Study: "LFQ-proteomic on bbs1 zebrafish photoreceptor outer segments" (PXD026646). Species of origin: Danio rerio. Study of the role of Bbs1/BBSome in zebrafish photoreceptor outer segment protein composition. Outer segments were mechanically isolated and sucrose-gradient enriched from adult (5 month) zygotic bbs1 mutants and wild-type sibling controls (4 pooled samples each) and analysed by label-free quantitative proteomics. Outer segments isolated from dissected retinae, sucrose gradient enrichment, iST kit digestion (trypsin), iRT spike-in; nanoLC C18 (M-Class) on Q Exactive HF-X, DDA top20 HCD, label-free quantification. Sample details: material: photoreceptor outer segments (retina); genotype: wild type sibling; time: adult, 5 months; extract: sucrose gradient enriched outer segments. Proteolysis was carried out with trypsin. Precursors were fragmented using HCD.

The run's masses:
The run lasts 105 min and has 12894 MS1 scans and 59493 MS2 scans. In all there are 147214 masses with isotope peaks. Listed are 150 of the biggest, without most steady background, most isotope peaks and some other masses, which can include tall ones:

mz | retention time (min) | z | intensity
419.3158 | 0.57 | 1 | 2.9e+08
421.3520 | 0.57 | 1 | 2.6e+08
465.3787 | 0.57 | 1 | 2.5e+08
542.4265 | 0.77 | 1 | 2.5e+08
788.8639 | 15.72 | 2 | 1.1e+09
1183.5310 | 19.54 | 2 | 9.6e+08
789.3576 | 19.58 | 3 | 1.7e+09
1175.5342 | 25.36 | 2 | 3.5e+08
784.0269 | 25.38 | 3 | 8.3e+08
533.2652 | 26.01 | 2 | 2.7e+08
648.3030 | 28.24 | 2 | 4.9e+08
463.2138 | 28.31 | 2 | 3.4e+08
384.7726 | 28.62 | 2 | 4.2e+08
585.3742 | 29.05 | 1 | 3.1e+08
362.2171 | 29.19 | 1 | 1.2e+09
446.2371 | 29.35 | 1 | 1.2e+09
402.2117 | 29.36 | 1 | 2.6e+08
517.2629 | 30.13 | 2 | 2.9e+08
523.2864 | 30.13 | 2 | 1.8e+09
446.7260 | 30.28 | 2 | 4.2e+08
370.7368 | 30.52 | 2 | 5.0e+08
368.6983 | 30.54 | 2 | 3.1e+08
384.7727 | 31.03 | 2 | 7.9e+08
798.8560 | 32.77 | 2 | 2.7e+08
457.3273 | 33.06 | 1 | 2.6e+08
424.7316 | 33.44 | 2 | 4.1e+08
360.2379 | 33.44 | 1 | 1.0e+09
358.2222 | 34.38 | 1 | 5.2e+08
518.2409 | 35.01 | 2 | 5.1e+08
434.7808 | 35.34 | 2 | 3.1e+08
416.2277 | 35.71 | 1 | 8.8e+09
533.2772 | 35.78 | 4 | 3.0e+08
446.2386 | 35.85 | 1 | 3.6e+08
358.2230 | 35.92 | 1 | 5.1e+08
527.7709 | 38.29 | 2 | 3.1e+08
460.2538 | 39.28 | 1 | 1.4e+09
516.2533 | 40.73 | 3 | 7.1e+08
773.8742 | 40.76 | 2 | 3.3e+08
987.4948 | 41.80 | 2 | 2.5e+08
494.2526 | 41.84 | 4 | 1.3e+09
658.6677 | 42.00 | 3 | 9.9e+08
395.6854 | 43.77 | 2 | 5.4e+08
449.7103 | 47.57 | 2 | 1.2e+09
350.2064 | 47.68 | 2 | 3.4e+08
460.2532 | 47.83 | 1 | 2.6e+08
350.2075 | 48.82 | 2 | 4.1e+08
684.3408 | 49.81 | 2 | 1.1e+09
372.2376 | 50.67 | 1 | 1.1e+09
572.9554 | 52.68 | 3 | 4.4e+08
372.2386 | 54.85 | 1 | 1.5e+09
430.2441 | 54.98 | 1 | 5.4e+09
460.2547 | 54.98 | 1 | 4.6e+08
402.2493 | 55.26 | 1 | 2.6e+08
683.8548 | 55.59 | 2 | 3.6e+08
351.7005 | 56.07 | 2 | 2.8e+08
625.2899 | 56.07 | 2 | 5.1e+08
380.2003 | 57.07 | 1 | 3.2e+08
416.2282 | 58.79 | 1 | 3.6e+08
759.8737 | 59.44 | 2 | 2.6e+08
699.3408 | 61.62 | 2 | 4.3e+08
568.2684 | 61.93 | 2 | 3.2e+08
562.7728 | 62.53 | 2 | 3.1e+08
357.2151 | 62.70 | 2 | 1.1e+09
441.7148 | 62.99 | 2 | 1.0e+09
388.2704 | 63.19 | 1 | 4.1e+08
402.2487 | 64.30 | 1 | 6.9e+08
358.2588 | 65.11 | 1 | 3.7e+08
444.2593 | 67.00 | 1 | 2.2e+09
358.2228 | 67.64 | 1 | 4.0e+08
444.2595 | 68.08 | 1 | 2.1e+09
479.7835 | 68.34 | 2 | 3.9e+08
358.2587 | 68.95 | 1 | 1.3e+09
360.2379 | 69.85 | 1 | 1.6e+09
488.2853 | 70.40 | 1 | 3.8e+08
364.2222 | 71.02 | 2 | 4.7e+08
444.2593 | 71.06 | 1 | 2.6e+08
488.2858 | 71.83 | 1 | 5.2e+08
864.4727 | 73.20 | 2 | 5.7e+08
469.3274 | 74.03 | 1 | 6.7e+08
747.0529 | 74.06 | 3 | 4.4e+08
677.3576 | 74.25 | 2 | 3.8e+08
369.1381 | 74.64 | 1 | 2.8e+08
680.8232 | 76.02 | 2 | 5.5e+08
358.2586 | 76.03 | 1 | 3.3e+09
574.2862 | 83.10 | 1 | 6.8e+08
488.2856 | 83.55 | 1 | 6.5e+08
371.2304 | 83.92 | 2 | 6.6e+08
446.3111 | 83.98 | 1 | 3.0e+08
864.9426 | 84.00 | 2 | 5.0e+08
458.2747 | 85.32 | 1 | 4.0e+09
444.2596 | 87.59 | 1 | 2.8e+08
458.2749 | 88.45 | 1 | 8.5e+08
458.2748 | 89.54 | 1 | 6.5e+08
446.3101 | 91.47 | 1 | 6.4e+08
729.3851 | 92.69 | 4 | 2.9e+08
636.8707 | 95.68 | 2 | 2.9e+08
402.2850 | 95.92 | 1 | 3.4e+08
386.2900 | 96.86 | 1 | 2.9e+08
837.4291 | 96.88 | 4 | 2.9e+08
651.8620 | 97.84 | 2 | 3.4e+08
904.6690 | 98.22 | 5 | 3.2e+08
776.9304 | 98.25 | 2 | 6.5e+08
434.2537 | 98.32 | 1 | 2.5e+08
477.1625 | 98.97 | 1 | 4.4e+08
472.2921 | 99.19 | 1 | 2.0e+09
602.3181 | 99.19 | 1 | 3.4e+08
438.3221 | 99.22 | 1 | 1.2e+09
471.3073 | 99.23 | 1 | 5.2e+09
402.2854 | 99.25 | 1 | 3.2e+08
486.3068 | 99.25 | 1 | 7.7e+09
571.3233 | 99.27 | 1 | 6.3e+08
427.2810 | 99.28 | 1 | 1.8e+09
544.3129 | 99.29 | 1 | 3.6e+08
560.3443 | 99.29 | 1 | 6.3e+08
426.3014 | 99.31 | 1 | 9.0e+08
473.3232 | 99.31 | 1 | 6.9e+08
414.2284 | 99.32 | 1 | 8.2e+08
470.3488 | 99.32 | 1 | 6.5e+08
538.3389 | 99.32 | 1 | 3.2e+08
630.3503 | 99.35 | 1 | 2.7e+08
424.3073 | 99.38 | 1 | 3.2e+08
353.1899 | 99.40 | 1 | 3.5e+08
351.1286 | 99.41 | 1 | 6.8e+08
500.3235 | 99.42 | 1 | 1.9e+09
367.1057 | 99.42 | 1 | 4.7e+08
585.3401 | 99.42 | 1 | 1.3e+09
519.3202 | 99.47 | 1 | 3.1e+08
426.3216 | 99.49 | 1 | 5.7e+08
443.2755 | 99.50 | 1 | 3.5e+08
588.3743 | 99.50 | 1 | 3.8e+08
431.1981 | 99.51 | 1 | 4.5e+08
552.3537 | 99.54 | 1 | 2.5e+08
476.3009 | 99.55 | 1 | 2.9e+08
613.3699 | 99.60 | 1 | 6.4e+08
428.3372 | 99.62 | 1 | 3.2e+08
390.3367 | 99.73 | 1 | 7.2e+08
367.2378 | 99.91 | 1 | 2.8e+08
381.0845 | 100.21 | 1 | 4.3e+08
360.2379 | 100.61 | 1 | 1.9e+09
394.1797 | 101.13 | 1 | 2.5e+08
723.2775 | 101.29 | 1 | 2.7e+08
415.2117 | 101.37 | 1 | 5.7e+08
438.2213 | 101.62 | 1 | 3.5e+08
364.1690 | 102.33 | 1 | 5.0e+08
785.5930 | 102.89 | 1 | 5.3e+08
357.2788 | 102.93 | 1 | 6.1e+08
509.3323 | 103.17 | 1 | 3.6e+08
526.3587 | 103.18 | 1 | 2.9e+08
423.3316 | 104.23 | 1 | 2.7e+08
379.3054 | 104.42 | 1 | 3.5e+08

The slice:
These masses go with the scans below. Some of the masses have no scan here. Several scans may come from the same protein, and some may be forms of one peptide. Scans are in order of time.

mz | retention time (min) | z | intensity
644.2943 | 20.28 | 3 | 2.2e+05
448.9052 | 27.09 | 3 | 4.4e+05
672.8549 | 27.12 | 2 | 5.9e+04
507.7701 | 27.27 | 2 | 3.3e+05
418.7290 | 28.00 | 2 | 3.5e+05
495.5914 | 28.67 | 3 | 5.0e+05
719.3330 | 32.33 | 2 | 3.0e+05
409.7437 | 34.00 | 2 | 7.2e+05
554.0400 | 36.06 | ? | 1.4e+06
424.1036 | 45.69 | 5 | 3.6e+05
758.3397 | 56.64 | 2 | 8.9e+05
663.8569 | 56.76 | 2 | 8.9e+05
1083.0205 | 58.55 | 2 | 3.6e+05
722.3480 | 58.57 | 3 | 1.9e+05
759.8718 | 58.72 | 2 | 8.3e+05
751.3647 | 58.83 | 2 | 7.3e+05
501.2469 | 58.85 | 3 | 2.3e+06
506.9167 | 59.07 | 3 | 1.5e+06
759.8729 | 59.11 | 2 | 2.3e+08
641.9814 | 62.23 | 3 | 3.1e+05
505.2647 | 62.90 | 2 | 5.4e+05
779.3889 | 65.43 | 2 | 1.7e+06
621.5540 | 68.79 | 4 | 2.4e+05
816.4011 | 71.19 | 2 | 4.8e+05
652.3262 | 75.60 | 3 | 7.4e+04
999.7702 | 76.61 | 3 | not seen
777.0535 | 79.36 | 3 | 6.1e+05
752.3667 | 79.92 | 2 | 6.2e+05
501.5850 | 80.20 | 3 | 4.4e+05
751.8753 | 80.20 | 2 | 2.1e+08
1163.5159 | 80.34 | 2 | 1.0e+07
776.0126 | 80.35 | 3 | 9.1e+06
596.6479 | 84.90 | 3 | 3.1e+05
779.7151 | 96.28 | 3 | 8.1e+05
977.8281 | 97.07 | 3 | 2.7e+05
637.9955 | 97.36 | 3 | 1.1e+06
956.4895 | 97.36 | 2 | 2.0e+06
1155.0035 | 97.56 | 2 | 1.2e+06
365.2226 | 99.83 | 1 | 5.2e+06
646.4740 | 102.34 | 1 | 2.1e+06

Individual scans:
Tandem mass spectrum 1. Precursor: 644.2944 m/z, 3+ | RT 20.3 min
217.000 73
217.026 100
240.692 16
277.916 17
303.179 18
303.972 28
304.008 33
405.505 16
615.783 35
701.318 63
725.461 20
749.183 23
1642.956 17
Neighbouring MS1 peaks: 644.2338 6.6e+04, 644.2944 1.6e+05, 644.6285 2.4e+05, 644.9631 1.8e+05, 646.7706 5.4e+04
Ions assigned: 303.179 y2 +QR, 615.783 y10^2, 701.318 b7
Likeliest peptide: REGAESAPEGEMQQQQR
Conf.: about even

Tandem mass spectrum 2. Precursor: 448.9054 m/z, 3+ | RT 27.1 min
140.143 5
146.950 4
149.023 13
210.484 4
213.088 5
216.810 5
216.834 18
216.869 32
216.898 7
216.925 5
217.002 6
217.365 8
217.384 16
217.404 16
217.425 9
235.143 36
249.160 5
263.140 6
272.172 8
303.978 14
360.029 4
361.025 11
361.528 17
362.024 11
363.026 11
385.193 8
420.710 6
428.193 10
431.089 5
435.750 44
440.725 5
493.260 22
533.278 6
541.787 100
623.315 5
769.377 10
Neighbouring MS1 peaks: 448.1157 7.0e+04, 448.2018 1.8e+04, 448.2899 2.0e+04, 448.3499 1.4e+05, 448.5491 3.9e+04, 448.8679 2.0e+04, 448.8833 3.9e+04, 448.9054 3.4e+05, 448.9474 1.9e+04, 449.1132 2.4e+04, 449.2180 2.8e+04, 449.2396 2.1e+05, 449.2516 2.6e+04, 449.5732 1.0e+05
Ions assigned: 272.172 y2 +PR, 435.750 y7^2, 493.260 y8^2 +D, 541.787 y9^2 +P, 361.528 y9^3, 623.315 y10^2 +Y, 263.140 b2 +VY, 533.278 y9-17^2, 235.143 a2, 213.088 PD internal
Likeliest peptide: VYPDVNTQRPR
Conf.: almost certain

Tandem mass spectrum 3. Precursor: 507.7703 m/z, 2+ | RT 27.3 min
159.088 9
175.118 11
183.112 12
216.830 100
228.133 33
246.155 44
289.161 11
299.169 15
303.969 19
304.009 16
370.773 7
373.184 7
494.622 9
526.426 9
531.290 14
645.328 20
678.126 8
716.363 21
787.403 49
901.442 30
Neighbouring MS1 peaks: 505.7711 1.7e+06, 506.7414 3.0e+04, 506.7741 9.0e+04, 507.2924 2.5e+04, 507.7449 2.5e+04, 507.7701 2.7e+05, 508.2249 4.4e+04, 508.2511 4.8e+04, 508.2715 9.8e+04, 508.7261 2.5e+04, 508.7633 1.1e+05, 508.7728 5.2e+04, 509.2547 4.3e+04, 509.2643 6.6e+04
Ions assigned: 175.118 y1 +R, 289.161 y2 +N, 531.290 y4 +IE, 645.328 y5 +N, 716.363 y6 +A, 787.403 y7 +A, 901.442 y8 +N, 228.133 b2 +IN, 299.169 b3 +A
Likeliest peptide: INAANIENR
Conf.: almost certain

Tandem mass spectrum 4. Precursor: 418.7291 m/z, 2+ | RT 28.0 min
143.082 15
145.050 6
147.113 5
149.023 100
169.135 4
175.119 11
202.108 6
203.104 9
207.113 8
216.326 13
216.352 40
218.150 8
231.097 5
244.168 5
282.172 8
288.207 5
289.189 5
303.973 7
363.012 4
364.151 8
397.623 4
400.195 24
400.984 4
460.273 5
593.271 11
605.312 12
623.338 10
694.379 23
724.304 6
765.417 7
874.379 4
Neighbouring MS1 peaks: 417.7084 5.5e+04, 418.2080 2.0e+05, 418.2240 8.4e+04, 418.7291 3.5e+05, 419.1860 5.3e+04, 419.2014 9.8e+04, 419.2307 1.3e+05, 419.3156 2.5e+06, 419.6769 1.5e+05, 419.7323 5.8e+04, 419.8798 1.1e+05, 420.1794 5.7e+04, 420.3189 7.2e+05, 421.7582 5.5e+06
Ions assigned: 147.113 y1 +K, 218.150 y2 +A, 460.273 y4 +EI, 623.338 y5 +Y, 694.379 y6 +A, 765.417 y7 +A, 143.082 b2 +AA
Likeliest peptide: AAAYEIAK
Conf.: almost certain

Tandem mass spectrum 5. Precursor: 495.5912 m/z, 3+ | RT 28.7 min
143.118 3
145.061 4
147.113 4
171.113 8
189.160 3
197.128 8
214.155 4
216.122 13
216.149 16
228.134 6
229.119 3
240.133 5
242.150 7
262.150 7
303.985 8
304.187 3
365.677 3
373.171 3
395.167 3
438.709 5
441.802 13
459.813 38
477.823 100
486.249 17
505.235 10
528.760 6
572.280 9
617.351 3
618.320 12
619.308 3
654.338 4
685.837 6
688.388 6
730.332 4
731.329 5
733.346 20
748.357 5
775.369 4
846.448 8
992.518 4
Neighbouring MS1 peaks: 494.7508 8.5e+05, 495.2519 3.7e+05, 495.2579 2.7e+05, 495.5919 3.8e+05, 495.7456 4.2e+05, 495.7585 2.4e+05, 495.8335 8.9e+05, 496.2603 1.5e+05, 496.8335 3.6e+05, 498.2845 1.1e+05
Ions assigned: 147.113 y1 +K, 528.760 y10^2, 572.280 y11^2 +S, 685.837 y14^2 +GAV, 171.113 b2 +IG, 242.150 b3 +A, 992.518 y10-64, 143.118 a2, 214.155 a3
Likeliest peptide: IGAVSPTGHGEAIM[Oxidation]K at M+1
Conf.: more likely than not

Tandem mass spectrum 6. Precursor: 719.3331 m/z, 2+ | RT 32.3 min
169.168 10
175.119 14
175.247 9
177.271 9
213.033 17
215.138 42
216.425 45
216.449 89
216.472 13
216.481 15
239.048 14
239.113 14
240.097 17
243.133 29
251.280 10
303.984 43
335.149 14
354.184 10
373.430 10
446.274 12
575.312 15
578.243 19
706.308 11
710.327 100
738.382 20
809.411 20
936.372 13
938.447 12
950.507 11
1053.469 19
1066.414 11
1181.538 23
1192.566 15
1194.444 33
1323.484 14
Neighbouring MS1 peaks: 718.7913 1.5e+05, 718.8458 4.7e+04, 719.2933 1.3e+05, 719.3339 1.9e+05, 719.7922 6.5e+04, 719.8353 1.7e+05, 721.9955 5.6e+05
Ions assigned: 175.119 y1 +R, 446.274 y4 +ASL, 575.312 y5 +E, 738.382 y6 +Y, 809.411 y7 +A, 938.447 y8 +E, 1053.469 y9 +D, 1181.538 y10 +Q, 239.113 b2-18, 240.097 b2-17, 710.327 precursor-18^2
Likeliest peptide: QQQDEAYEASLR
Conf.: almost certain
Probably co-isolated: IEEEDDQGWC[Carbamidomethyl]R (2+, m/z 718.79): 243.133 b2, 335.149 y2, 578.243 y4, 706.308 y5, 1194.444 y9, 1323.484 y10

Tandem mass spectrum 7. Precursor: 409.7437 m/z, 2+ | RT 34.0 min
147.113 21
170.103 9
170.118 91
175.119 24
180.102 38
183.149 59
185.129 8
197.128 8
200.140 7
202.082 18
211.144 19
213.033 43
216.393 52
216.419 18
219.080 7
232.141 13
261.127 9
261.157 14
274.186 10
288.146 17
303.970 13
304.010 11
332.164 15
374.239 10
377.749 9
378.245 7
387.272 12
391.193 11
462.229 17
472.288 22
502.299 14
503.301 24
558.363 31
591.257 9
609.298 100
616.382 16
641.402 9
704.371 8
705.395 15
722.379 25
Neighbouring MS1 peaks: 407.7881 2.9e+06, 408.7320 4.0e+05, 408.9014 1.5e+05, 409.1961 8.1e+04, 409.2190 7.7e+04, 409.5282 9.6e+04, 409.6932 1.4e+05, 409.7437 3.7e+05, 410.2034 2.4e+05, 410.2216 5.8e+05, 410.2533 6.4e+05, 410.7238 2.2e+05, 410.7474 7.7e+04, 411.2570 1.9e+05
Ions assigned: 147.113 y1 +K, 261.157 y2 +N, 374.239 y3 +I, 558.363 y5 +AL, 705.395 y6 +M[Oxidation], 261.127 b2 +IM[Oxidation], 332.164 b3 +A, 641.402 y6-64, 197.128 b2-64, 377.749 precursor-64^2
Likeliest peptide: IM[Oxidation]ALINK
Conf.: highly likely

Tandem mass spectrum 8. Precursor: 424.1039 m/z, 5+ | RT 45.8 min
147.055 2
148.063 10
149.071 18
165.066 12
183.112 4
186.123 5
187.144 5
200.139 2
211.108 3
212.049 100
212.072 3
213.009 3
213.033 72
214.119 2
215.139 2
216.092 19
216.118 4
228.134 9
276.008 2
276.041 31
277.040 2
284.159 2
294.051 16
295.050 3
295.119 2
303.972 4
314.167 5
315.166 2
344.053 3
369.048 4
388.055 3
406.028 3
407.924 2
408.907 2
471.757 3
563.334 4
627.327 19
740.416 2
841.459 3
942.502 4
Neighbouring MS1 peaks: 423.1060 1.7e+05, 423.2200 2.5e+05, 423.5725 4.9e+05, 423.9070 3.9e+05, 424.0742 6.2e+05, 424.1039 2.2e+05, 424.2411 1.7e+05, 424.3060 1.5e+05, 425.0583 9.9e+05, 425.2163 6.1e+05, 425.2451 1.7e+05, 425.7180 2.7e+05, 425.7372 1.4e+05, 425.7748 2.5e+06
Ions assigned: no ion series assigned
Likeliest peptide: unidentified

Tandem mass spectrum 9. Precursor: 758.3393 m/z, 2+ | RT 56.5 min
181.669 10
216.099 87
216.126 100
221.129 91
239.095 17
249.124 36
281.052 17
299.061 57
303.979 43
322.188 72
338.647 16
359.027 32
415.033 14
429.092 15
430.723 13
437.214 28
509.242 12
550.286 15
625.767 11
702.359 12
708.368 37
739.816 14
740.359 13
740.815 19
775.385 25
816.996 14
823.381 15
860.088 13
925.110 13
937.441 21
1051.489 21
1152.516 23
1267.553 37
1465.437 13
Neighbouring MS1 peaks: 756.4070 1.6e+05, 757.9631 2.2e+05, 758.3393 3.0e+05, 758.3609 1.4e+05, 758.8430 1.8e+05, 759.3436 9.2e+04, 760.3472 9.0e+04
Ions assigned: 322.188 y2 +FR, 437.214 y3 +D, 708.368 y6 +GTI, 937.441 y8 +ND, 1051.489 y9 +N, 1152.516 y10 +T, 1267.553 y11 +D, 249.124 b2 +TF, 625.767 y11-17^2, 221.129 a2, 216.099 TN internal
Likeliest peptide: TFDTNNDGTIDFR
Conf.: almost certain

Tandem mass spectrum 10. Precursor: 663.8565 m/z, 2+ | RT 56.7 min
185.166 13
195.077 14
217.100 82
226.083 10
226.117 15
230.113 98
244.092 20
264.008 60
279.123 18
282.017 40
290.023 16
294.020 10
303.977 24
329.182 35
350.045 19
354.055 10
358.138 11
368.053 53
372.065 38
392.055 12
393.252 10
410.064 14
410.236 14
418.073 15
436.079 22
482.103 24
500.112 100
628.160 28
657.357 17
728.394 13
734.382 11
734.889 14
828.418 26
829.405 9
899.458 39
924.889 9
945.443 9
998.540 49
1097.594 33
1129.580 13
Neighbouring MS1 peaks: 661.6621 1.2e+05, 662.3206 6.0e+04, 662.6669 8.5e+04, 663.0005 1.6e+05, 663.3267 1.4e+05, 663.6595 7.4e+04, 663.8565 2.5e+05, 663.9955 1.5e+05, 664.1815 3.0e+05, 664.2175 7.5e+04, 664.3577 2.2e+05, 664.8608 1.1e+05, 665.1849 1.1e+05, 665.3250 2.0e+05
Ions assigned: 393.252 y3 +FVK, 828.418 y7, 899.458 y8 +A, 998.540 y9 +V, 1097.594 y10 +V, 230.113 b2 +TQ, 329.182 b3 +V, 657.357 b7, 410.236 b4-18
Likeliest peptide: TQVVAGTNYFVK
Conf.: almost certain

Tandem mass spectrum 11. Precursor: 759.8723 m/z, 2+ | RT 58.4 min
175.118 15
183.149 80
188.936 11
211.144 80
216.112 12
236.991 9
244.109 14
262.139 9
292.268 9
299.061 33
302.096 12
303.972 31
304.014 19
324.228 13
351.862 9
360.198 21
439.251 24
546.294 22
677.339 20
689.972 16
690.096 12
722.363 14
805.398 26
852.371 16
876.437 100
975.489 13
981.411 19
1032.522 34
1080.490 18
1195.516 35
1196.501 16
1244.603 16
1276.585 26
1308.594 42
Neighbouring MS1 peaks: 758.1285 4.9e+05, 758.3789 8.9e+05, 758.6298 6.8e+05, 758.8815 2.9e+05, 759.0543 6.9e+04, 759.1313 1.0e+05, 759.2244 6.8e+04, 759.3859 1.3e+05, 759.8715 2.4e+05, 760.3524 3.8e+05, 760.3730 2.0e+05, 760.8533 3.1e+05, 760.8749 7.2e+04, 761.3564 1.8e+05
Ions assigned: 262.139 y2 +DK, 852.371 y7, 981.411 y8 +E, 1080.490 y9 +V, 1195.516 y10 +D, 1308.594 y11 +I, 211.144 b2 +PI, 324.228 b3 +I, 439.251 b4 +D, 1244.603 y11-64, 183.149 a2
Likeliest peptide: PIIDVENM[Oxidation]TDLDK
Conf.: almost certain
Probably co-isolated: GWDEGVAQMSVGQR (2+, m/z 760.35): 175.118 y1, 244.109 b2, 360.198 y3, 677.339 y6, 805.398 y7, 876.437 y8, 1032.522 y10, 1276.585 y12

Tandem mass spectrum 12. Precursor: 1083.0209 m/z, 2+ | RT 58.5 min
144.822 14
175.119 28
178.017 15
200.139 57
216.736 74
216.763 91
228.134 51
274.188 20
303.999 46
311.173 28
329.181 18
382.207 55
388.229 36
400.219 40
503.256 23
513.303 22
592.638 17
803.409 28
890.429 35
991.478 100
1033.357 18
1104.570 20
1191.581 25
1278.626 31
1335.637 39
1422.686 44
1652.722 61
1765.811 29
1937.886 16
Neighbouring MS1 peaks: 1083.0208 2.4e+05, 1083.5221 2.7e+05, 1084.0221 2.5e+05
Ions assigned: 175.119 y1 +R, 274.188 y2 +V, 388.229 y3 +N, 503.256 y4 +D, 803.409 y7 +SNV, 890.429 y8 +S, 991.478 y9 +T, 1104.570 y10 +I, 1191.581 y11 +S, 1278.626 y12 +S, 1335.637 y13 +G, 1422.686 y14 +S, 1652.722 y16 +DD, 1765.811 y17 +L, 1937.886 y19 +TA, 228.134 b2 +NI, 329.181 b3 +T, 400.219 b4 +A, 513.303 b5 +L, 311.173 b3-18, 382.207 b4-18, 200.139 a2
Likeliest peptide: NITALDDSGSSITSSNVDNVR
Conf.: almost certain

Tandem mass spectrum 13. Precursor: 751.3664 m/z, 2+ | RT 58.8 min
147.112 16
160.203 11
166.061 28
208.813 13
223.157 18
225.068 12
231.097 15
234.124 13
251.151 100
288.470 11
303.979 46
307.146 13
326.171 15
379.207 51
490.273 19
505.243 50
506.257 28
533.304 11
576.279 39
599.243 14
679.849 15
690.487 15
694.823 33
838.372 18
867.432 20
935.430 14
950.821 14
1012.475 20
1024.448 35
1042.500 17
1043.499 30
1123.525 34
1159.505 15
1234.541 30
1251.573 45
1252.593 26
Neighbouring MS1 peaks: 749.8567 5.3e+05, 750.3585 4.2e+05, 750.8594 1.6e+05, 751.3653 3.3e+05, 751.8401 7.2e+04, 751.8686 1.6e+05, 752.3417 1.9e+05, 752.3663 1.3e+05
Ions assigned: 147.112 y1 +K, 307.146 y2 +C[Carbamidomethyl], 505.243 y4 +PT, 576.279 y5 +A, 838.372 y7 +FD, 1024.448 y8 +W, 1123.525 y9 +V, 1251.573 y10 +Q, 694.823 y11^2 +H, 251.151 b2 +LH, 379.207 b3 +Q, 1234.541 y10-17, 223.157 a2
Likeliest peptide: LHQVWFDAPTC[Carbamidomethyl]K
Conf.: almost certain

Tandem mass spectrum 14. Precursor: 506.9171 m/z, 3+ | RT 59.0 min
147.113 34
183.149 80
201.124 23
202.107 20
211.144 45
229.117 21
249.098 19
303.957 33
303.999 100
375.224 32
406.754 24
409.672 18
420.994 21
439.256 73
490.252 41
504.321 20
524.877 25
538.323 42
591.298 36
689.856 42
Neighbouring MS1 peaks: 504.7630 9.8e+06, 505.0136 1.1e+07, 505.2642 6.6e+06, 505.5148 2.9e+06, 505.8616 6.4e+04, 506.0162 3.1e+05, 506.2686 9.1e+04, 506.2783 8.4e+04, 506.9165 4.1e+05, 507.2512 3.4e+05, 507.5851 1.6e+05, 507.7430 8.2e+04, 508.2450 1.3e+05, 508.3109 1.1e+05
Ions assigned: 147.113 y1 +K, 375.224 y3 +LD, 490.252 y4 +D, 591.298 y5 +T, 211.144 b2 +PI, 439.256 b4 +ID, 538.323 b5 +V, 183.149 a2, 201.124 ID-28 internal, 229.117 ID internal
Likeliest peptide: PIIDVENM[Oxidation]TDLDK
Conf.: almost certain

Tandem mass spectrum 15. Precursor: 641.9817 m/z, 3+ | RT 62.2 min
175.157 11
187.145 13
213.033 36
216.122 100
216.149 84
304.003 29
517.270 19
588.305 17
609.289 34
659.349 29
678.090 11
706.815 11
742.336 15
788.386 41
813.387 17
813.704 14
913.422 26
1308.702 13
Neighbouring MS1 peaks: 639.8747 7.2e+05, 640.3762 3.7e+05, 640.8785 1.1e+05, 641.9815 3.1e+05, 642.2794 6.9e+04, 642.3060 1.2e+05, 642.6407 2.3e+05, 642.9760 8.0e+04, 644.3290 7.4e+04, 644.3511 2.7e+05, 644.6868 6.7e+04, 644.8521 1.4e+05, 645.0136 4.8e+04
Ions assigned: 517.270 y4, 588.305 y5 +A, 659.349 y6 +A, 788.386 y7 +E, 609.289 b5, 187.145 a2
Likeliest peptide: TLEQHNWNIEAAVQDR
Conf.: highly likely

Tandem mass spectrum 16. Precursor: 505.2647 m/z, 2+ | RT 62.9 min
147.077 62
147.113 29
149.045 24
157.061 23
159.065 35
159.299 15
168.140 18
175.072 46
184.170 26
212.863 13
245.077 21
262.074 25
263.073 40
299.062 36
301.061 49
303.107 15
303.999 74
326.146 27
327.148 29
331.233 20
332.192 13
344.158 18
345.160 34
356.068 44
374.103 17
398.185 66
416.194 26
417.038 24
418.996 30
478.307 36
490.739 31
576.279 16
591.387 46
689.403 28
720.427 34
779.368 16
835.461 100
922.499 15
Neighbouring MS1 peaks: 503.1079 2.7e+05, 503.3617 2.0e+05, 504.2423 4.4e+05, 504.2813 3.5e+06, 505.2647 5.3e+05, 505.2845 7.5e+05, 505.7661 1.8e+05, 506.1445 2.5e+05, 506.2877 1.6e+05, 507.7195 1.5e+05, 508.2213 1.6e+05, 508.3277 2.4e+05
Ions assigned: 147.113 y1 +K, 331.233 y3 +AI, 478.307 y4 +F, 591.387 y5 +L, 720.427 y6 +E, 835.461 y7 +D, 922.499 y8 +S, 175.072 b2 +SS, 157.061 b2-18, 147.077 a2
Likeliest peptide: SSDELFAIK
Conf.: almost certain

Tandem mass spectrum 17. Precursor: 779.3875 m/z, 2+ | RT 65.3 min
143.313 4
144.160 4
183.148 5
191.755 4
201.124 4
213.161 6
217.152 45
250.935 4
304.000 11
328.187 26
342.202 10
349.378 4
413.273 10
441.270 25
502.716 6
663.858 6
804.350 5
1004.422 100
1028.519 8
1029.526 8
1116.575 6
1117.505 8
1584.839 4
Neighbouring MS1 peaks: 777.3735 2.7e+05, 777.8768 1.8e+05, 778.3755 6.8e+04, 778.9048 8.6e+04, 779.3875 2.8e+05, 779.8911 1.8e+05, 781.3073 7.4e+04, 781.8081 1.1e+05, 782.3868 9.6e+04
Ions assigned: 1004.422 y9, 502.716 y9^2, 1117.505 y10 +I, 213.161 b2 +VL, 328.187 b3 +D, 441.270 b4 +L, 413.273 a4, 342.202 LDL internal
Likeliest peptide: VLDLIPAC[Carbamidomethyl]ENSGNR
Conf.: highly likely

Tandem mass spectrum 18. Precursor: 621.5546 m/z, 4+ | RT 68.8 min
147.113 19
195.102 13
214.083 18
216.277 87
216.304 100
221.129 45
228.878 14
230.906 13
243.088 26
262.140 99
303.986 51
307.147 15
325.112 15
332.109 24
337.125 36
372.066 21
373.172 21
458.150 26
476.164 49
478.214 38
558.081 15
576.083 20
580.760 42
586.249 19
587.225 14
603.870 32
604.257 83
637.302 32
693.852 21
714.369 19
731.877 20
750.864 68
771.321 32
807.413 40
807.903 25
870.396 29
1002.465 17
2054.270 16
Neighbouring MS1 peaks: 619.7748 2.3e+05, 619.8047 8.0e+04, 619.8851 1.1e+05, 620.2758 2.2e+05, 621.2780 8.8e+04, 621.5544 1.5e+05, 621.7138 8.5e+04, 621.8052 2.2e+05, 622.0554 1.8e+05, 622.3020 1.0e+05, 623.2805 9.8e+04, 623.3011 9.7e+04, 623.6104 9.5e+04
Ions assigned: 580.760 y9^2, 637.302 y10^2 +I, 693.852 y11^2 +L, 750.864 y12^2 +N, 807.413 y13^2 +I, 771.321 b7, 870.396 b8 +V
Likeliest peptide: RATDPDDVINLIPAC[Carbamidomethyl]EREENR
Conf.: highly likely

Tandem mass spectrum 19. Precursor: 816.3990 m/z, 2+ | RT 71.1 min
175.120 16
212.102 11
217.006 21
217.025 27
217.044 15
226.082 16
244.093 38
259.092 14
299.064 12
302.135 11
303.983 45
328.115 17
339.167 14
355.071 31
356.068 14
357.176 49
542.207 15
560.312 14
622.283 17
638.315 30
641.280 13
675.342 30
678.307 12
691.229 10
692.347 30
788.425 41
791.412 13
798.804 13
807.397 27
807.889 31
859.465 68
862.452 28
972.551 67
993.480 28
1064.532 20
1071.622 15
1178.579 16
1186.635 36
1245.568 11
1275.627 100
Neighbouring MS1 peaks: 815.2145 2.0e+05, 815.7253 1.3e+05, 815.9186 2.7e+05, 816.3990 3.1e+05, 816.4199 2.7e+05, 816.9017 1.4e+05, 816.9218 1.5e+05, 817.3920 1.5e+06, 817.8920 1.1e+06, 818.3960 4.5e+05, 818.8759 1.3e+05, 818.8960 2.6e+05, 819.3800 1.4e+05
Ions assigned: 692.347 y6, 791.412 y7 +V, 862.452 y8 +A, 993.480 y9 +M, 1064.532 y10 +A, 1178.579 y11 +N, 1275.627 y12 +P, 638.315 y12^2, 244.093 b2 +QD, 357.176 b3 +L, 226.082 b2-18, 339.167 b3-18, 622.283 b6-17, 807.397 precursor-18^2, 807.889 precursor-17^2, 212.102 PN internal
Likeliest peptide: QDLPNAMAVSELTDK
Conf.: almost certain
Probably co-isolated: EESVDVLAIDNTAVR (2+, m/z 815.92): 175.120 y1, 259.092 b2, 560.312 y5, 675.342 y6, 788.425 y7, 859.465 y8, 972.551 y9, 1071.622 y10, 1186.635 y11

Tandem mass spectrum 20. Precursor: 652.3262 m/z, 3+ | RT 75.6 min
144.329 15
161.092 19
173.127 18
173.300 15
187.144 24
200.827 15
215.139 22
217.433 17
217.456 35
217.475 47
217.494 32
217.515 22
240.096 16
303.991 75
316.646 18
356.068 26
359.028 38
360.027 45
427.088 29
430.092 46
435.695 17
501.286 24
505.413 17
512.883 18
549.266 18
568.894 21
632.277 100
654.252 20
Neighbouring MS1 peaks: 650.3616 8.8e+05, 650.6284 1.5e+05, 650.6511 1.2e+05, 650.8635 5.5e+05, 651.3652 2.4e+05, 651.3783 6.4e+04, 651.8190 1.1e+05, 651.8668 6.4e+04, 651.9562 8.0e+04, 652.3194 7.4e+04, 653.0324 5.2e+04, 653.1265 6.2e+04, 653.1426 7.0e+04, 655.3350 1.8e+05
Ions assigned: 632.277 y5, 316.646 y5^2, 435.695 b8^2, 549.266 b10^2 +IN
Likeliest peptide: RATDPDDVINLIPAC[Carbamidomethyl]ER
Conf.: about even

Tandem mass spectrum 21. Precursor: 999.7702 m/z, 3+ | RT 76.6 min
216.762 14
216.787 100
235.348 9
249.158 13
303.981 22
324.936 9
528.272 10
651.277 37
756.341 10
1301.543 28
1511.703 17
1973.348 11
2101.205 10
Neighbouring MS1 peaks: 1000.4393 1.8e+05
Ions assigned: 1301.543 y11, 651.277 y11^2, 1511.703 y13 +PI, 756.341 y13^2
Likeliest peptide: M[Oxidation]LNQEEGEYYNVPIPDEDDPDTELR
Conf.: about even

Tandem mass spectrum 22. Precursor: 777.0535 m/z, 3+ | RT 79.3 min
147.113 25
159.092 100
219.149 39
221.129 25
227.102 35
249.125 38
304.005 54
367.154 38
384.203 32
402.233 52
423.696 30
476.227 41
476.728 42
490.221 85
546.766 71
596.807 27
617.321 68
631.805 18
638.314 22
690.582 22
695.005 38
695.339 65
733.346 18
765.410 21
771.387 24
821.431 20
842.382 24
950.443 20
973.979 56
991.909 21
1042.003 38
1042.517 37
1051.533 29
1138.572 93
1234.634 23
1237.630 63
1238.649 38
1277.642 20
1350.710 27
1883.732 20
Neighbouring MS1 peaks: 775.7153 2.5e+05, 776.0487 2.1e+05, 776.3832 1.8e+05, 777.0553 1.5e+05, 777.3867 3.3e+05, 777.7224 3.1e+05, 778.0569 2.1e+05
Ions assigned: 147.113 y1 +K, 821.431 y7, 1051.533 y9 +TE, 1138.572 y10 +S, 1237.630 y11 +V, 1350.710 y12 +L, 1042.003 y18^2, 695.005 y18^3, 384.203 b3 +FVH, 842.382 b7, 490.221 b8^2 +H, 546.766 b9^2 +L, 219.149 a2, 771.387 precursor-17^3, 695.339 y18^3+i
Likeliest peptide: FVHSENQHLVSTEALDFLDK
Conf.: highly likely

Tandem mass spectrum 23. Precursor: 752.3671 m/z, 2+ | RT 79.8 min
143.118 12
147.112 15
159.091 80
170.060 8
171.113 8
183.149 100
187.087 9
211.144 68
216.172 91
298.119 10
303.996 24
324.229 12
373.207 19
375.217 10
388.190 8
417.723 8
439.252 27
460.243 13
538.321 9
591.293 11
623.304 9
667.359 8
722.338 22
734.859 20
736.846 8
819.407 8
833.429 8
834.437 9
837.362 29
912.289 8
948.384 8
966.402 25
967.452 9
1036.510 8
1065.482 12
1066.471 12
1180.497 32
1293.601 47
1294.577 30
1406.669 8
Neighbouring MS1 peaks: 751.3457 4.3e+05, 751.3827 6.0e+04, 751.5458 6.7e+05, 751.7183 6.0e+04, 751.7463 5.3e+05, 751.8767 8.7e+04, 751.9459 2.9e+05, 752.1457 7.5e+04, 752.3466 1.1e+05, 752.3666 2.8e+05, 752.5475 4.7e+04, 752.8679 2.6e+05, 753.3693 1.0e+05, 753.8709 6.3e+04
Against scan 14, this peptide measures about 15.01 Da lighter. The peaks in common include that scan's b2, b4, b5, y1, y3 and y5.
Ions assigned: 147.112 y1 +K, 375.217 y3 +LD, 591.293 y5 +TD, 722.338 y6 +M, 837.362 y7 +N[Deamidated], 966.402 y8 +E, 1065.482 y9 +V, 1180.497 y10 +D, 1293.601 y11 +I, 1406.669 y12 +I, 211.144 b2 +PI, 324.229 b3 +I, 439.252 b4 +D, 538.321 b5 +V, 667.359 b6 +E, 948.384 y8-18, 183.149 a2
Likeliest peptide: PIIDVEN[Deamidated]MTDLDK
Conf.: almost certain

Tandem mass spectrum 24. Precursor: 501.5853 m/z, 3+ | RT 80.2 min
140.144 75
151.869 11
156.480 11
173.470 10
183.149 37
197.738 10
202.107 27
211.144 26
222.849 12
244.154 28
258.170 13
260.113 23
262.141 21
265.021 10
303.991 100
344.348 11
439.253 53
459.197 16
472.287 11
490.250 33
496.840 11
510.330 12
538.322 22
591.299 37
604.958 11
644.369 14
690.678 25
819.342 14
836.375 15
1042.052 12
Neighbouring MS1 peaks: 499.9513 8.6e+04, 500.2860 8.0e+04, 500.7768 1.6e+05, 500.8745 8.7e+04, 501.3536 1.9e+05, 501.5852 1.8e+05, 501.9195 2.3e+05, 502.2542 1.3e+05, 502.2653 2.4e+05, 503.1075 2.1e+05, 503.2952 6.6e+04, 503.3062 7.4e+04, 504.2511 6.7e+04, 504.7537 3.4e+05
Compared with scan 23, the neutral mass is about 0.99 Da lighter. Recurring here: that scan's b2, b4, b5 and y5. Moved by the same mass: that scan's y7 to 836.375.
Ions assigned: 262.141 y2 +DK, 490.250 y4 +DL, 591.299 y5 +T, 836.375 y7 +NM, 211.144 b2 +PI, 439.253 b4 +ID, 538.322 b5 +V, 819.342 y7-17, 183.149 a2, 510.330 a5
Likeliest peptide: PIIDVENMTDLDK
Conf.: almost certain

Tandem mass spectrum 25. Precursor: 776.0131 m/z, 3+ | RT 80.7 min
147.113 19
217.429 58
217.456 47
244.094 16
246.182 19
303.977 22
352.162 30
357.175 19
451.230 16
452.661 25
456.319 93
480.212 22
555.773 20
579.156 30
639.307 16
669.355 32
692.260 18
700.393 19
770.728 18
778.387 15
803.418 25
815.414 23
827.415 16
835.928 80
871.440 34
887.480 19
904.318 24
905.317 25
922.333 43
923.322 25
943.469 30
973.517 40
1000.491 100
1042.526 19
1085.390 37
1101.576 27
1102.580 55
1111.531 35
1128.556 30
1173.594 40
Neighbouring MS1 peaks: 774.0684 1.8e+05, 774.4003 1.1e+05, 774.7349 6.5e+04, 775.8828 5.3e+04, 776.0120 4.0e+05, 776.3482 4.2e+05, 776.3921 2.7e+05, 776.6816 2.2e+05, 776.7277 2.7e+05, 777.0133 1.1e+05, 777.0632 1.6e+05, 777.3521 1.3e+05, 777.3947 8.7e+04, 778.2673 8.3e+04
Ions assigned: 147.113 y1 +K, 246.182 y2 +V, 456.319 y4 +PL, 700.393 y6 +ED, 815.414 y7 +D, 943.469 y9 +GA, 1000.491 y10 +G, 1128.556 y11 +Q, 579.156 b4, 922.333 b7 +ITE, 1085.390 b8 +Y, 1111.531 y11-17, 555.773 y11-18^2, 904.318 b7-18, 244.094 GAD internal, 905.317 b7-18+i
Likeliest peptide: C[Carbamidomethyl]C[Carbamidomethyl]EEITEYIQGGADEDPLVK
Conf.: almost certain

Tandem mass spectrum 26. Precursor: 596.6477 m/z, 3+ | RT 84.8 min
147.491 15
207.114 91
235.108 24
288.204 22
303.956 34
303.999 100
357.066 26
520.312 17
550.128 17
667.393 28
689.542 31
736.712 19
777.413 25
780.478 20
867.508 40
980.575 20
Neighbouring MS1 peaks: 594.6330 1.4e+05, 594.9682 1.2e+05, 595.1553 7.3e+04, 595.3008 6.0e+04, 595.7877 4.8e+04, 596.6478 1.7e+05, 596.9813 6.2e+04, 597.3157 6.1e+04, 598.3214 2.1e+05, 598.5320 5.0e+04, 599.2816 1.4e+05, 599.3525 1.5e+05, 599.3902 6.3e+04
Ions assigned: 288.204 y2 +LR, 667.393 y5 +LHE, 780.478 y6 +I, 867.508 y7 +S, 777.413 y14^2, 235.108 b2 +SF, 207.114 a2
Likeliest peptide: SFTGATNELSILHELR
Conf.: highly likely

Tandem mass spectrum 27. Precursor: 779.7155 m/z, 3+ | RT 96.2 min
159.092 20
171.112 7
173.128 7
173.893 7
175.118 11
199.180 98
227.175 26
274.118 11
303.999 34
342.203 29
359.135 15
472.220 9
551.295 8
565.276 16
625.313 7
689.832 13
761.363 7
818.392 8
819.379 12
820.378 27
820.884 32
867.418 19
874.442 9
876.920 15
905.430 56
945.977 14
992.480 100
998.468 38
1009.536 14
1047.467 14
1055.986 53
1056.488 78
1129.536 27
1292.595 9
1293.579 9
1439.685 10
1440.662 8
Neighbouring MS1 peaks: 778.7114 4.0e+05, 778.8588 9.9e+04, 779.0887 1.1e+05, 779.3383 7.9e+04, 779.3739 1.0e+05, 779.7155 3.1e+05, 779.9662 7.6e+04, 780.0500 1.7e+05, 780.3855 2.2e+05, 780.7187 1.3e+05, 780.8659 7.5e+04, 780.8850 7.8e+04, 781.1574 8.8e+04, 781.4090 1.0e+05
Ions assigned: 175.118 y1 +R, 551.295 y4 +YNV, 992.480 y8, 1129.536 y9 +H, 565.276 y9^2, 1292.595 y10 +Y, 1439.685 y11 +F, 820.378 y13^2 +AE, 876.920 y14^2 +L, 905.430 y15^2 +G, 998.468 y16^2 +W, 1055.986 y17^2 +D, 227.175 b2 +LI, 342.203 b3 +D, 1047.467 y17-17^2, 820.884 b14-17^2, 199.180 a2, 171.112 GL internal, 359.135 DWG internal, 472.220 IDWG internal, 159.092 imm W, 1056.488 y17^2+i
Likeliest peptide: LIDWGLAEFYHPSQEYNVR
Conf.: almost certain

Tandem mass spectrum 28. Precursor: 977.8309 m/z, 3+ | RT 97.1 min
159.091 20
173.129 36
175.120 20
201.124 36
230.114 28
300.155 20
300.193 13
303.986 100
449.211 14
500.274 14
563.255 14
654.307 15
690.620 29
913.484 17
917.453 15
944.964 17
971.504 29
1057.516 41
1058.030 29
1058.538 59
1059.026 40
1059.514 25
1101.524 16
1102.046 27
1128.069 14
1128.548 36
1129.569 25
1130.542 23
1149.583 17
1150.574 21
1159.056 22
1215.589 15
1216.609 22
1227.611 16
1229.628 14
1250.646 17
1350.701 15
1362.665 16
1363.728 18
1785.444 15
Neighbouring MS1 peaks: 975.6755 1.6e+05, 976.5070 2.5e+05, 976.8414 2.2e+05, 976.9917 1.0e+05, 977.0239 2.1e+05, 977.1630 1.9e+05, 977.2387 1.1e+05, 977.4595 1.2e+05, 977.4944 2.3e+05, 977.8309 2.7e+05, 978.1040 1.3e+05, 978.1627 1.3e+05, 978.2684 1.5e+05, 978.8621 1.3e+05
Ions assigned: 175.120 y1 +R, 1057.516 y10, 1128.548 y11 +A, 1227.611 y12 +V, 917.453 y18^2, 1058.030 y21^2 +PAL, 1159.056 y23^2 +DS, 1215.589 y24^2 +L, 201.124 b2 +SL, 300.193 b3 +V, 500.274 b5 +EA, 173.129 a2, 971.504 precursor-17^3, 300.155 VEA internal, 1058.538 y21^2+i
Likeliest peptide: SLVEALDSPALGSDSFIVAGYTNPAAAHR at M+2
Conf.: highly likely

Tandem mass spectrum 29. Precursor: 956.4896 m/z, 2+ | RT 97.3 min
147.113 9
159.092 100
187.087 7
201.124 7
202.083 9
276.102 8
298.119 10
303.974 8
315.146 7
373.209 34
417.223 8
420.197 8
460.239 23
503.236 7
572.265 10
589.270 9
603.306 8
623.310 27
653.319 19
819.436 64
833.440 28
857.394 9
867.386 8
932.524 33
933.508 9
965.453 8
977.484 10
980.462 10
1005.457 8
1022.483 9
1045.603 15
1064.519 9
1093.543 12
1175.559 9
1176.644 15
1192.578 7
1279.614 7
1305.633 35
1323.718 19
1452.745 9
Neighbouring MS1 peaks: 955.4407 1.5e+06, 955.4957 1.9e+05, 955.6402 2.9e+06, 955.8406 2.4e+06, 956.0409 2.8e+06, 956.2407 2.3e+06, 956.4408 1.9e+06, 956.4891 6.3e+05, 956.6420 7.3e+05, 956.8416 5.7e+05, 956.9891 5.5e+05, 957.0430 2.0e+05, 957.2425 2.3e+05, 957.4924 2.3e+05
Ions assigned: 147.113 y1 +K, 623.310 y6, 819.436 y8 +PV, 932.524 y9 +L, 1045.603 y10 +I, 1176.644 y11 +M, 1323.718 y12 +F, 1452.745 y13 +E, 589.270 b5, 867.386 b7 +FM, 980.462 b8 +I, 1093.543 b9 +L
Likeliest peptide: LAM[Oxidation]QEFMILPVGASNFK
Conf.: almost certain

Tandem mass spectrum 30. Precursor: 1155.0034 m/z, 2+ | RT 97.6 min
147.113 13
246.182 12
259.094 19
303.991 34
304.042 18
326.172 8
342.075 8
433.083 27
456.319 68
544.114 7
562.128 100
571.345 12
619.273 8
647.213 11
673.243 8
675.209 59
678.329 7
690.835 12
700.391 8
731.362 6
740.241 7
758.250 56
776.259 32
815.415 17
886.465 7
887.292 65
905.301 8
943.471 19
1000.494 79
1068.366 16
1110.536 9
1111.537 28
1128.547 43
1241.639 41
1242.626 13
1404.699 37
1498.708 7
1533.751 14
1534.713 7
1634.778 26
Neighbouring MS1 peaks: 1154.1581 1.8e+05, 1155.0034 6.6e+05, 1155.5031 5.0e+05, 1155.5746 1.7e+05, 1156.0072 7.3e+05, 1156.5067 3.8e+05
Against scan 25, the neutral mass is about 17.03 Da lighter. The peaks in common include scan 25's y1, y2, y4, y6, y7, y9, y10 and y11. Moved by the same mass: scan 25's b4 to 562.128, b7 to 905.301, b8 to 1068.366.
Ions assigned: 147.113 y1 +K, 246.182 y2 +V, 456.319 y4 +PL, 571.345 y5 +D, 700.391 y6 +E, 815.415 y7 +D, 943.471 y9 +GA, 1000.494 y10 +G, 1128.547 y11 +Q, 1241.639 y12 +I, 1404.699 y13 +Y, 1533.751 y14 +E, 1634.778 y15 +T, 304.042 b2 +C[Pyro-carbamidomethyl]C[Carbamidomethyl], 433.083 b3 +E, 562.128 b4 +E, 675.209 b5 +I, 776.259 b6 +T, 905.301 b7 +E, 1068.366 b8 +Y, 1110.536 y11-18, 1111.537 y11-17, 544.114 b4-18, 758.250 b6-18, 887.292 b7-18, 647.213 a5, 259.094 EE internal, 326.172 DPL internal
Likeliest peptide: C[Pyro-carbamidomethyl]C[Carbamidomethyl]EEITEYIQGGADEDPLVK
Conf.: highly likely

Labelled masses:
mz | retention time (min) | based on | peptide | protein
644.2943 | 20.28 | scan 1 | REGAESAPEGEMQQQQR (uncertain) | ybx1, if the peptide is right
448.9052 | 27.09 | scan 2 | VYPDVNTQRPR | ck2a1
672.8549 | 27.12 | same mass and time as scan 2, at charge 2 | VYPDVNTQRPR | ck2a1
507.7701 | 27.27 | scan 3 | INAANIENR | ptpn11b
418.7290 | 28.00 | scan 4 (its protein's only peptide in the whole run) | AAAYEIAK | dhrs12 (rests on one peptide)
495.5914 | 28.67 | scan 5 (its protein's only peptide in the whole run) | IGAVSPTGHGEAIM[Oxidation]K at M+1 (uncertain) | asrgl1, if the peptide is right (rests on one peptide)
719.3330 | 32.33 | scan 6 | QQQDEAYEASLR | faf2
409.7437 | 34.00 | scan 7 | IM[Oxidation]ALINK | st13
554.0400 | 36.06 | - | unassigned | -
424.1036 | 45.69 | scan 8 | unassigned | -
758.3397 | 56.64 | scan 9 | TFDTNNDGTIDFR | hpca
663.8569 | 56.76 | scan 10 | TQVVAGTNYFVK | cst14a.1
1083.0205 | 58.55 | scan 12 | NITALDDSGSSITSSNVDNVR | prkcaa
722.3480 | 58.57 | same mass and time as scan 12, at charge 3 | NITALDDSGSSITSSNVDNVR | prkcaa
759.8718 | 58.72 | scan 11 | PIIDVENM[Oxidation]TDLDK | gngt1
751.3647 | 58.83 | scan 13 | LHQVWFDAPTC[Carbamidomethyl]K | sypb
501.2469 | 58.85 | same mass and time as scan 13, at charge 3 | LHQVWFDAPTC[Carbamidomethyl]K | sypb
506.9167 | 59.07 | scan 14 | PIIDVENM[Oxidation]TDLDK | gngt1
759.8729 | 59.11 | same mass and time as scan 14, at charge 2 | PIIDVENM[Oxidation]TDLDK | gngt1
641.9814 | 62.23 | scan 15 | TLEQHNWNIEAAVQDR | faf2
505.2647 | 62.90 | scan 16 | SSDELFAIK | prkcaa
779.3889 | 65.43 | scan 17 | VLDLIPAC[Carbamidomethyl]ENSGNR | sypa
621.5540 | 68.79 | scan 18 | RATDPDDVINLIPAC[Carbamidomethyl]EREENR | sypb
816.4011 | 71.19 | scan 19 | QDLPNAMAVSELTDK | a variant or close relative of arf2a
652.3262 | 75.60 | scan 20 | RATDPDDVINLIPAC[Carbamidomethyl]ER (uncertain) | sypb, if the peptide is right
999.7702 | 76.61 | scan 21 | M[Oxidation]LNQEEGEYYNVPIPDEDDPDTELR (uncertain) | prkcaa, if the peptide is right
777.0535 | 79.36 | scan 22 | FVHSENQHLVSTEALDFLDK | ck2a1
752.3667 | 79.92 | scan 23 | PIIDVEN[Deamidated]MTDLDK | gngt1
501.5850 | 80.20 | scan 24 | PIIDVENMTDLDK | gngt1
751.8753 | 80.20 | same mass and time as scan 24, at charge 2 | PIIDVENMTDLDK | gngt1
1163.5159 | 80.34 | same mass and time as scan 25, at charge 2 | C[Carbamidomethyl]C[Carbamidomethyl]EEITEYIQGGADEDPLVK | gngt1
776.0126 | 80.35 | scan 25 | C[Carbamidomethyl]C[Carbamidomethyl]EEITEYIQGGADEDPLVK | gngt1
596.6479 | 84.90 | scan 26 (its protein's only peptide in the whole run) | SFTGATNELSILHELR | soul3 (rests on one peptide)
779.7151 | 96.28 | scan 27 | LIDWGLAEFYHPSQEYNVR | ck2a1
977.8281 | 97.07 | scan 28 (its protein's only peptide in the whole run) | SLVEALDSPALGSDSFIVAGYTNPAAAHR at M+2 | soul3 (rests on one peptide)
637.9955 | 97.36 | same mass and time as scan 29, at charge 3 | LAM[Oxidation]QEFMILPVGASNFK | eno1a
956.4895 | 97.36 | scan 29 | LAM[Oxidation]QEFMILPVGASNFK | eno1a
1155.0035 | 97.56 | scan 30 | C[Pyro-carbamidomethyl]C[Carbamidomethyl]EEITEYIQGGADEDPLVK | gngt1
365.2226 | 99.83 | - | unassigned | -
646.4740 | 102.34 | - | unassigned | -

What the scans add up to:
- Scans 2, 22 and 27: 3 peptides of non-specific serine/threonine protein kinase (ck2a1, A0A8M2B6B1). These scans cover residues 11-21, 173-191 and 284-303 of its 394 residues.
- Scans 6 and 15: 2 peptides of FAS-associated factor 2 (faf2, B3DID0). These scans cover residues 35-50 and 291-302 of its 445 residues.
- Scans 11, 14, 23, 24, 25 and 30: 2 peptides of Guanine nucleotide-binding protein subunit gamma (gngt1, Q6PBN9). These scans cover residues 2-14 and 36-55 of its 73 residues.
- Scans 12 and 16: 2 peptides of Protein kinase C (prkcaa, A0A8M9PM31). These scans cover residues 322-342 and 367-375 of its 679 residues. Scan 21 may belong here too.
- Scans 13 and 18: 2 peptides of Synaptophysin b (sypb, B0S6H6). These scans cover residues 71-82 and 164-184 of its 297 residues. Scan 20 may belong here too.
- Scans 26 and 28: 2 peptides of Heme-binding protein soul3 (soul3, A0A8M1NAK1). These scans cover residues 210-254 of its 264 residues.